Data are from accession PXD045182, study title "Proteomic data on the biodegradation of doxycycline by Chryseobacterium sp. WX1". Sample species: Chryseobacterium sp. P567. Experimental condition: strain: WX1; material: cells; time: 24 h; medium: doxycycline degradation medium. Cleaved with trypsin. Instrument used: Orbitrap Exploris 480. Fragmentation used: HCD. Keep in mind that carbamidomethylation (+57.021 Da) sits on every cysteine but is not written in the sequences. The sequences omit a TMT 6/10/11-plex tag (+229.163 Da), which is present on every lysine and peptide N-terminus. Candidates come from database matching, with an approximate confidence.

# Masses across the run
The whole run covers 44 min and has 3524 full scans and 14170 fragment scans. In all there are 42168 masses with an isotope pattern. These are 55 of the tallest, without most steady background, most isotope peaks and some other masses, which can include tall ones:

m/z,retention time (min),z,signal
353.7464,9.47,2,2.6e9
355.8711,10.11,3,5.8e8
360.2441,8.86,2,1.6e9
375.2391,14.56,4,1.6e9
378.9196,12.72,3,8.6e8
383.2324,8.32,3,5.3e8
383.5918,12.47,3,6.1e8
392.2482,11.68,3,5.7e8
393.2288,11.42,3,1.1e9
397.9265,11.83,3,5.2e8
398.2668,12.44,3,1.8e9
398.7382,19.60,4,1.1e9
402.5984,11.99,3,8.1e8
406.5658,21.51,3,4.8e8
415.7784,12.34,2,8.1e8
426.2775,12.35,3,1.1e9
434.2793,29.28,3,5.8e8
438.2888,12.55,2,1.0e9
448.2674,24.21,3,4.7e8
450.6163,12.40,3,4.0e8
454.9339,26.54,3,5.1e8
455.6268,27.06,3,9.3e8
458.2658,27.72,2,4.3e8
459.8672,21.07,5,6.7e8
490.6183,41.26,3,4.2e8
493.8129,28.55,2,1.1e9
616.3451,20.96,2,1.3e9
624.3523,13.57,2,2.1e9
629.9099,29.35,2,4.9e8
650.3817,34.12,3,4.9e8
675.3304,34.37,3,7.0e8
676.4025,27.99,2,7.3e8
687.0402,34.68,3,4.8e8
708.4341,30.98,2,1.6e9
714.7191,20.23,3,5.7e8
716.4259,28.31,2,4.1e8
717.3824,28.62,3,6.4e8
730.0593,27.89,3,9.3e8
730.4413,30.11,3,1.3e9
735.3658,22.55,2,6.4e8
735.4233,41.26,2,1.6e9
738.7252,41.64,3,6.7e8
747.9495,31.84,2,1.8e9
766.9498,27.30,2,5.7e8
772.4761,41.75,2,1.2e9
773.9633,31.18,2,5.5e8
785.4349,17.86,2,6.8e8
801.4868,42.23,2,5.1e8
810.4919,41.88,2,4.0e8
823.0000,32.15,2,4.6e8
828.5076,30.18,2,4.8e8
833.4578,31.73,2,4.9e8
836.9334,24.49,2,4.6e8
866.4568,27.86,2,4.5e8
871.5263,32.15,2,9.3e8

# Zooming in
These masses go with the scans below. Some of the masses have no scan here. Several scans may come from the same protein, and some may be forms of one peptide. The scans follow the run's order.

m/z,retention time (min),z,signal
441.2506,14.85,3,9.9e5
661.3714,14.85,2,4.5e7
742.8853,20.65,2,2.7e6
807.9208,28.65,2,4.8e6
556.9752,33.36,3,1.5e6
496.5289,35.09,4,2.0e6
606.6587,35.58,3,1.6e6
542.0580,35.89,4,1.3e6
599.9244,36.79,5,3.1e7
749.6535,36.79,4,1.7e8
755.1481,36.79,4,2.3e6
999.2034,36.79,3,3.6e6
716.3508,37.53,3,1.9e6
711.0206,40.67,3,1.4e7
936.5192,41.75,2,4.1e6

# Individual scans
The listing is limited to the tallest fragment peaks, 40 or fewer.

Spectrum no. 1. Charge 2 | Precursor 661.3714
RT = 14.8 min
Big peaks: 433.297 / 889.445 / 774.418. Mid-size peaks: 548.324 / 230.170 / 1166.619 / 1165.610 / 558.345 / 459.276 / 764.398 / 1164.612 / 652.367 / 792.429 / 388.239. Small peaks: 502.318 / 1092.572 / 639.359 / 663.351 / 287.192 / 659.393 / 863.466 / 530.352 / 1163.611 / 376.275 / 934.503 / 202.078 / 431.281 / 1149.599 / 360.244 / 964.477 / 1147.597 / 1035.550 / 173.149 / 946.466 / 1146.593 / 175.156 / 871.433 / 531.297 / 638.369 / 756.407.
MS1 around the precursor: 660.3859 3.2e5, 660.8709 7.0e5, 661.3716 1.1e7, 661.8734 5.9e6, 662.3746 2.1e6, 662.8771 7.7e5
Peak identities: y1 at 376.28 | y2 at 433.30 | y3 at 548.32 | y4 at 663.35 | y5 at 764.40 | y6 at 863.47 | y7 at 934.50 | y8 at 1035.55 | b1 at 287.19 | b2 at 388.24 | b3 at 459.28 | b4 at 558.35 | b5 at 659.39 | b6 at 774.42 | b7 at 889.45 | b8 at 946.47 | y3-NH3 at 531.30 | b6-H2O at 756.41 | b7-H2O at 871.43 | a2 at 360.24 | a3 at 431.28 | a4 at 530.35 | parent-H2O(2+) at 652.37 | tag ion at 230.17
Sequence: GTAVTDN[Deamidated]GK (confidence 99%)
Protein: Ribonucleoside-diphosphate reductase subunit alpha (EU348_05175, A0A411DJS0, Chryseobacterium indologenes)

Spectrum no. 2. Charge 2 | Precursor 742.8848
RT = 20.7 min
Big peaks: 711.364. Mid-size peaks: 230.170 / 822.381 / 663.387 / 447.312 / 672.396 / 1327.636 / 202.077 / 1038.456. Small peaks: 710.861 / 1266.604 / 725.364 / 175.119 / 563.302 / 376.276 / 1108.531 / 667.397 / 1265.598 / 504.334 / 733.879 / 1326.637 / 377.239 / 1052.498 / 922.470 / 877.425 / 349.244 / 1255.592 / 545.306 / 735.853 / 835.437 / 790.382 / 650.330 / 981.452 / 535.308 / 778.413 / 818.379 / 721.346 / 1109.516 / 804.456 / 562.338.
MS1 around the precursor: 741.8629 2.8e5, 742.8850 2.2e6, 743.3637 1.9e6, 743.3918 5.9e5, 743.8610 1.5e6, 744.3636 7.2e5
Peak identities: y1 at 376.28 | y2 at 447.31 | y3 at 562.34 | y4 at 663.39 | y5 at 778.41 | y6 at 835.44 | y7 at 922.47 | y9 at 1108.53 | b1 at 377.24 | b3 at 563.30 | b4 at 650.33 | b6 at 822.38 | b8 at 1038.46 | a1 at 349.24 | a3 at 535.31 | parent-H2O(2+) at 733.88 | tag ion at 230.17
Sequence: FGESGN[Deamidated]TDAK (confidence 99%)
Protein: PKD domain-containing protein (EU348_11675, A0A411DN53, Chryseobacterium indologenes)

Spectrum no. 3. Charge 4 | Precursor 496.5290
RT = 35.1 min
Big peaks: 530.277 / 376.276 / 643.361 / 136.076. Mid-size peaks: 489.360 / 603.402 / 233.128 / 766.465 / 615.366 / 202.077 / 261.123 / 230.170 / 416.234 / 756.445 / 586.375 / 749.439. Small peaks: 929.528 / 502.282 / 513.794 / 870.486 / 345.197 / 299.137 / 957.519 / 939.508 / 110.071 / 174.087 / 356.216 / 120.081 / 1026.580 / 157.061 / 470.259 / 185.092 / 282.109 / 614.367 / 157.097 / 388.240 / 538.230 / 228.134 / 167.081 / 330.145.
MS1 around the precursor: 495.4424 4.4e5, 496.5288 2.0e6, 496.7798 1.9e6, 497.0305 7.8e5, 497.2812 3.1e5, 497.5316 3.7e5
Peak identities: y1 at 376.28 | y2 at 489.36 | y3 at 603.40 | y4 at 766.47 | y5 at 929.53 | y6 at 1026.58 | y6(2+) at 513.79 | b1 at 345.20 | b2 at 416.23 | b3 at 530.28 | b4 at 643.36 | b5 at 756.45 | b6 at 870.49 | b7 at 957.52 | y3-NH3 at 586.38 | y4-NH3 at 749.44 | b7-H2O at 939.51 | a2 at 388.24 | a3 at 502.28 | a4 at 615.37 | int. SP-CO at 157.10 | int. SP-H2O at 167.08 | int. SP at 185.09 | int. NL at 228.13 | int. PY-CO at 233.13 | int. PY at 261.12 | int. NSP at 299.14 | int. PYYN at 538.23 | immonium Y at 136.08 | tag ion at 230.17
Sequence: DANLINSPYYNLK (confidence 99%)
Protein: Polysaccharide export protein (EG352_10425, A0AAD1DVR4, Chryseobacterium indologenes)

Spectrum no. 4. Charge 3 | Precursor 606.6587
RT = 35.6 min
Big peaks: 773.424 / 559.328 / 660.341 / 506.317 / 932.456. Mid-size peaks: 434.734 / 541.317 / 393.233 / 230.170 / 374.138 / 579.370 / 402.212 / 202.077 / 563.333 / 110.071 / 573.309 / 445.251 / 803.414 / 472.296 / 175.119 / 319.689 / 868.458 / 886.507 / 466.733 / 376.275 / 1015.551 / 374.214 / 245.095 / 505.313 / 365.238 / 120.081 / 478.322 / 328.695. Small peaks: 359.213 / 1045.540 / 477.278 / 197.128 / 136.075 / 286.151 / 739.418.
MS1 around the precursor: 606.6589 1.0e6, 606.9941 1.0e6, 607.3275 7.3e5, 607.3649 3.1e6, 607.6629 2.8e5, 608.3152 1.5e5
Peak identities: y1 at 175.12 | y3 at 374.21 | y4 at 445.25 | y5 at 573.31 | y6 at 660.34 | y7 at 773.42 | y8 at 886.51 | y9 at 1015.55 | b1 at 359.21 | b2 at 472.30 | b3 at 559.33 | b5 at 803.41 | b6 at 932.46 | b7 at 1045.54 | y2-NH3 at 286.15 | b3-H2O at 541.32 | b5-CH4SO at 739.42 | b6-CH4SO at 868.46 | int. PM[Oxidation] at 245.10 | int. PM[Oxidation]E at 374.14 | tag ion at 230.17
Sequence: EISPM[Oxidation]EIISQAAQR (confidence 99%)
Protein: Ribonucleoside-diphosphate reductase subunit alpha (EU348_05175, A0A411DJS0, Chryseobacterium indologenes)

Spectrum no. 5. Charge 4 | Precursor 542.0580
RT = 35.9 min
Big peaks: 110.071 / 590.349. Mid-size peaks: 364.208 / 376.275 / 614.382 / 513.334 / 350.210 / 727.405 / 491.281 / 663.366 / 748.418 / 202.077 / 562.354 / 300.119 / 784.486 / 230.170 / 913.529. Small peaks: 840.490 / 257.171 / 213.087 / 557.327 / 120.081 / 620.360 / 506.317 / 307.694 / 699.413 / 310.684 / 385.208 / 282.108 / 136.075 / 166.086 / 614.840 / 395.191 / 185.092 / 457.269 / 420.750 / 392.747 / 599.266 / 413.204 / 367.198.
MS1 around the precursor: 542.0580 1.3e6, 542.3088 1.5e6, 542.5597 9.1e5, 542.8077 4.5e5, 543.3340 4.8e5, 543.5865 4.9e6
Peak identities: y1 at 376.28 | y2 at 513.33 | y2(2+) at 257.17 | y3 at 614.38 | y3(2+) at 307.69 | y5 at 784.49 | y5(2+) at 392.75 | y6 at 913.53 | y6(2+) at 457.27 | y8(2+) at 557.33 | y9(2+) at 614.84 | y10(2+) at 663.37 | b2 at 491.28 | b3 at 590.35 | b4 at 727.41 | b4(2+) at 364.21 | b5 at 840.49 | b5(2+) at 420.75 | a3 at 562.35 | a4 at 699.41 | int. PD-CO at 185.09 | int. PD at 213.09 | int. PDS-H2O at 282.11 | int. PDS at 300.12 | int. IPDS at 413.20 | int. PDSIEG at 599.27 | immonium H at 110.07 | immonium F at 120.08 | tag ion at 230.17
Sequence: FNVHIPDSIEGITHK (confidence 99%)
Protein: Ribonucleoside-diphosphate reductase subunit alpha (EU348_05175, A0A411DJS0, Chryseobacterium indologenes)

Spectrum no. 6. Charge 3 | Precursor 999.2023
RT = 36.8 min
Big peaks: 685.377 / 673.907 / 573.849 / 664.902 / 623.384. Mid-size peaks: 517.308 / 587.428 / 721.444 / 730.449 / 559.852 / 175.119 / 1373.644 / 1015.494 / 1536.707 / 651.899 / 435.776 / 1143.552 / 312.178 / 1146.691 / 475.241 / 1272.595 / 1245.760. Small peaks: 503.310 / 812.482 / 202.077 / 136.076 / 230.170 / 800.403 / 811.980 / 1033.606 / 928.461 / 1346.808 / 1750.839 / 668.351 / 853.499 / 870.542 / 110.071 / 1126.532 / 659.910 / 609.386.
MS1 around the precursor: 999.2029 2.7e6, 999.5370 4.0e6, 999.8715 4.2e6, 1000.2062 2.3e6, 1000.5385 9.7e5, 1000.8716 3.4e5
Peak identities: y1 at 175.12 | y2 at 312.18 | y3 at 475.24 | y5 at 685.38 | y6 at 800.40 | y7 at 928.46 | y8 at 1015.49 | y9 at 1143.55 | y10 at 1272.60 | y11 at 1373.64 | y12 at 1536.71 | y14 at 1750.84 | b1 at 587.43 | b4 at 870.54 | b4(2+) at 435.78 | b5 at 1033.61 | b5(2+) at 517.31 | b6 at 1146.69 | b6(2+) at 573.85 | b7 at 1245.76 | b7(2+) at 623.38 | b8 at 1346.81 | b8(2+) at 673.91 | b9(2+) at 730.45 | b10(2+) at 811.98 | y5-NH3 at 668.35 | y9-NH3 at 1126.53 | b8-H2O(2+) at 664.90 | b9-H2O(2+) at 721.44 | b11-H2O(2+) at 853.50 | immonium H at 110.07 | immonium Y at 136.08 | tag ion at 230.17 | b10(2+) isotope at 812.48
Sequence: KPGEYLVTLYTEQSQDPIYHR (confidence 99%)
Protein: PKD domain-containing protein (EU348_11675, A0A411DN53, Chryseobacterium indologenes)

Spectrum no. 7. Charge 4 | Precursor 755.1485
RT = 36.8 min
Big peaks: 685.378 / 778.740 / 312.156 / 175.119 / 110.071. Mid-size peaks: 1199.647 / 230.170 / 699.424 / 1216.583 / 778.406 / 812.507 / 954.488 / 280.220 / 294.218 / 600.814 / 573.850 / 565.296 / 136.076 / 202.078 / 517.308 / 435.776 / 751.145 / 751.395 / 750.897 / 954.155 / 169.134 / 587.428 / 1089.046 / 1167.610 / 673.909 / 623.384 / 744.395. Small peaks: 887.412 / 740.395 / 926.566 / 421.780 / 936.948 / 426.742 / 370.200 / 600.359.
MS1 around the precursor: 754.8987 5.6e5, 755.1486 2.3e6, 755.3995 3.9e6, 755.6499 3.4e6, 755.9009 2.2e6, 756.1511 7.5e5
Peak identities: y1 at 175.12 | y5 at 685.38 | b1 at 587.43 | b1(2+) at 294.22 | b4(2+) at 435.78 | b5(2+) at 517.31 | b6(2+) at 573.85 | b7(2+) at 623.38 | b8(2+) at 673.91 | parent-NH3(4+) at 750.90 | immonium H at 110.07 | immonium Y at 136.08 | tag ion at 230.17 | parent-NH3(4+) isotope at 751.15 | parent-NH3(4+) 2nd isotope at 751.40
Sequence: KPGEYLVTLYTEQSQDPIYHR plus a sodium ion in place of a proton (+21.982 Da), site not determined (confidence 40%)
Protein: PKD domain-containing protein (EU348_11675, A0A411DN53, Chryseobacterium indologenes), if the peptide is right

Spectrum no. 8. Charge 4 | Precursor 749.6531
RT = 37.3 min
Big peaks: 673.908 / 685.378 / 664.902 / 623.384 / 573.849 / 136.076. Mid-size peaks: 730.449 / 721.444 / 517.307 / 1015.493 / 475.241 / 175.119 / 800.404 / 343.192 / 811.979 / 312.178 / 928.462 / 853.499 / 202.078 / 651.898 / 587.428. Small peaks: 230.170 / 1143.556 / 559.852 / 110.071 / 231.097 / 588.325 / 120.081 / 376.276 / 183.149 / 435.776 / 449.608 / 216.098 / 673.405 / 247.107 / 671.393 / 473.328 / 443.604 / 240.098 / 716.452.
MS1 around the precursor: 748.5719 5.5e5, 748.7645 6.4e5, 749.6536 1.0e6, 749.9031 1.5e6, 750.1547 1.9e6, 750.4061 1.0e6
Same neutral mass as scan 6, at another charge. The peaks in common include that scan's y1, y2, y3, y5, y6, y7, y8 and y9.
Peak identities: y1 at 175.12 | y2 at 312.18 | y3 at 475.24 | y4 at 588.33 | y5 at 685.38 | y5(2+) at 343.19 | y6 at 800.40 | y7 at 928.46 | y8 at 1015.49 | y9 at 1143.56 | b1 at 587.43 | b4(2+) at 435.78 | b5(2+) at 517.31 | b6(2+) at 573.85 | b7(2+) at 623.38 | b8(2+) at 673.91 | b9(2+) at 730.45 | b10(2+) at 811.98 | b8-H2O(2+) at 664.90 | b9-H2O(2+) at 721.44 | b11-H2O(2+) at 853.50 | int. QS at 216.10 | int. TE at 231.10 | immonium H at 110.07 | immonium Y at 136.08 | tag ion at 230.17
Sequence: KPGEYLVTLYTEQSQDPIYHR (confidence 99%)
Protein: PKD domain-containing protein (EU348_11675, A0A411DN53, Chryseobacterium indologenes)

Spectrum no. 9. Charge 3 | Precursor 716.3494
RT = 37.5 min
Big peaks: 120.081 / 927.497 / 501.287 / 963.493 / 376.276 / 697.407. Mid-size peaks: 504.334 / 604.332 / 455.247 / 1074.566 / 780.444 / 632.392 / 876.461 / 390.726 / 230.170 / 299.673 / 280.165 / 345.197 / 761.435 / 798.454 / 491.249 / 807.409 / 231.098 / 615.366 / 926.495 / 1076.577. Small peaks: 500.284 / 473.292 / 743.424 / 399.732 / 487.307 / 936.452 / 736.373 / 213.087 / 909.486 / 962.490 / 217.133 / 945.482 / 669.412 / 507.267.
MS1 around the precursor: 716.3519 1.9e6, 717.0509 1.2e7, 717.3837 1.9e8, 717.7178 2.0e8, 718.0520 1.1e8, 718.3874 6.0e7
Peak identities: y4 at 507.27 | y6 at 736.37 | y7 at 807.41 | y8 at 936.45 | b2 at 491.25 | b3 at 604.33 | immonium F at 120.08 | tag ion at 230.17
Sequence: NM[Oxidation]IPFESFEATQFNAR (confidence 90%)
Protein: Ribonucleoside-diphosphate reductase subunit alpha (EU348_05175, A0A411DJS0, Chryseobacterium indologenes)

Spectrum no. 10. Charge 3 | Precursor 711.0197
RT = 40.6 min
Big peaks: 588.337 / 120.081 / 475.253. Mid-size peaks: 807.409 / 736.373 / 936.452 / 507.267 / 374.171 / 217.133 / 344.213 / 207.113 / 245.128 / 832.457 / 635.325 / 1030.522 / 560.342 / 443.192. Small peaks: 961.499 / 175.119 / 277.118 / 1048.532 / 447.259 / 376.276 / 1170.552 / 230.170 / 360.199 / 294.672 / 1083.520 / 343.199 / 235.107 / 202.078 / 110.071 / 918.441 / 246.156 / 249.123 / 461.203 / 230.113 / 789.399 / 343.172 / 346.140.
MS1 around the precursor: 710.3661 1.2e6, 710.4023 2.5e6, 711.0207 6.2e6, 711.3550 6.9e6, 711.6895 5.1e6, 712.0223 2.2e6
Relative to scan 9, the neutral mass is about 15.99 Da lighter. Recurring here: that scan's y4, y6, y7 and y8. Shifted by that mass: that scan's b2 to 475.25, b3 to 588.34.
Peak identities: y1 at 175.12 | y2 at 246.16 | y3 at 360.20 | y4 at 507.27 | y5 at 635.33 | y6 at 736.37 | y7 at 807.41 | y8 at 936.45 | y9 at 1083.52 | y10 at 1170.55 | b1 at 344.21 | b2 at 475.25 | b3 at 588.34 | b5 at 832.46 | b6 at 961.50 | b7 at 1048.53 | y3-NH3 at 343.17 | y7-H2O at 789.40 | y8-H2O at 918.44 | b7-H2O at 1030.52 | a2 at 447.26 | a3 at 560.34 | int. SF-CO at 207.11 | int. PF-CO at 217.13 | int. TQ at 230.11 | int. SF at 235.11 | int. PF at 245.13 | int. FE-CO at 249.12 | int. FE at 277.12 | int. PFE at 374.17 | int. PFES at 461.20 | immonium F at 120.08 | tag ion at 230.17
Sequence: NMIPFESFEATQFNAR (confidence 99%)
Protein: Ribonucleoside-diphosphate reductase subunit alpha (EU348_05175, A0A411DJS0, Chryseobacterium indologenes)

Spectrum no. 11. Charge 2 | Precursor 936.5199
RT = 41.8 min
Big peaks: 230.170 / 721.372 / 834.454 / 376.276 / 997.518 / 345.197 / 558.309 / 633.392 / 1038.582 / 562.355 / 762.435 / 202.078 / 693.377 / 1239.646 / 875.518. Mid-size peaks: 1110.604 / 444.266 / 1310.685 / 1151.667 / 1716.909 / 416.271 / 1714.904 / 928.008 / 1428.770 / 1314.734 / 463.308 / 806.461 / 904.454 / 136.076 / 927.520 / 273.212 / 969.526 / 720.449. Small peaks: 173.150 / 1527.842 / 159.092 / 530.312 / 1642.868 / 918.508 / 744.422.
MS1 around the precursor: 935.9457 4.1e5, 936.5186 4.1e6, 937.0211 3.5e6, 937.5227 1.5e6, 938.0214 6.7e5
Peak identities: y1 at 376.28 | y2 at 562.36 | y3 at 633.39 | y4 at 762.44 | y5 at 875.52 | y6 at 1038.58 | y7 at 1151.67 | y8 at 1314.73 | y9 at 1428.77 | y10 at 1527.84 | b1 at 345.20 | b2 at 444.27 | b3 at 558.31 | b4 at 721.37 | b5 at 834.45 | b6 at 997.52 | b7 at 1110.60 | b8 at 1239.65 | b9 at 1310.69 | y4-H2O at 744.42 | a2 at 416.27 | a3 at 530.31 | a4 at 693.38 | a5 at 806.46 | a6 at 969.53 | parent-H2O(2+) at 927.52 | parent-NH3(2+) at 928.01 | immonium Y at 136.08 | immonium W at 159.09 | tag ion at 230.17
Sequence: DVNYLYIEAWK (confidence 99%)
Protein: Ribonucleoside-diphosphate reductase subunit alpha (EU348_05175, A0A411DJS0, Chryseobacterium indologenes)

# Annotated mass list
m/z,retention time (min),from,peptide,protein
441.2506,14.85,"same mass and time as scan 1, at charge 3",GTAVTDN[Deamidated]GK,Ribonucleoside-diphosphate reductase subunit alpha (A0A411DJS0)
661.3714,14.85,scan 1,GTAVTDN[Deamidated]GK,Ribonucleoside-diphosphate reductase subunit alpha (A0A411DJS0)
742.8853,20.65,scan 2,FGESGN[Deamidated]TDAK,PKD domain-containing protein (A0A411DN53)
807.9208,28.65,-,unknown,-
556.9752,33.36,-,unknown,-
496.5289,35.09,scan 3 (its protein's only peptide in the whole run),DANLINSPYYNLK,Polysaccharide export protein (A0AAD1DVR4) (rests on one peptide)
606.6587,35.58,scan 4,EISPM[Oxidation]EIISQAAQR,Ribonucleoside-diphosphate reductase subunit alpha (A0A411DJS0)
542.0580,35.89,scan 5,FNVHIPDSIEGITHK,Ribonucleoside-diphosphate reductase subunit alpha (A0A411DJS0)
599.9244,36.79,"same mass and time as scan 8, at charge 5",KPGEYLVTLYTEQSQDPIYHR,PKD domain-containing protein (A0A411DN53)
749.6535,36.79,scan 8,KPGEYLVTLYTEQSQDPIYHR,PKD domain-containing protein (A0A411DN53)
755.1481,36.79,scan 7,KPGEYLVTLYTEQSQDPIYHR with a sodium ion in place of a proton (+21.982 Da); the site is not settled (only a guess),"PKD domain-containing protein (A0A411DN53), if the peptide is right"
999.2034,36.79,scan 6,KPGEYLVTLYTEQSQDPIYHR,PKD domain-containing protein (A0A411DN53)
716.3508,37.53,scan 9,NM[Oxidation]IPFESFEATQFNAR,Ribonucleoside-diphosphate reductase subunit alpha (A0A411DJS0)
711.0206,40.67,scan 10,NMIPFESFEATQFNAR,Ribonucleoside-diphosphate reductase subunit alpha (A0A411DJS0)
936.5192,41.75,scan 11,DVNYLYIEAWK,Ribonucleoside-diphosphate reductase subunit alpha (A0A411DJS0)

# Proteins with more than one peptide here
- Scans 1, 4, 5, 9, 10 and 11: 5 peptides of Ribonucleoside-diphosphate reductase subunit alpha (EU348_05175, A0A411DJS0, Chryseobacterium indologenes). These scans cover residues 84-98, 123-131, 338-353, 477-490 and 512-522 of its 552 residues.
- Scans 2, 6 and 8: 2 peptides of PKD domain-containing protein (EU348_11675, A0A411DN53, Chryseobacterium indologenes). These scans cover residues 155-164 and 174-194 of its 303 residues. Scan 7 may belong here too.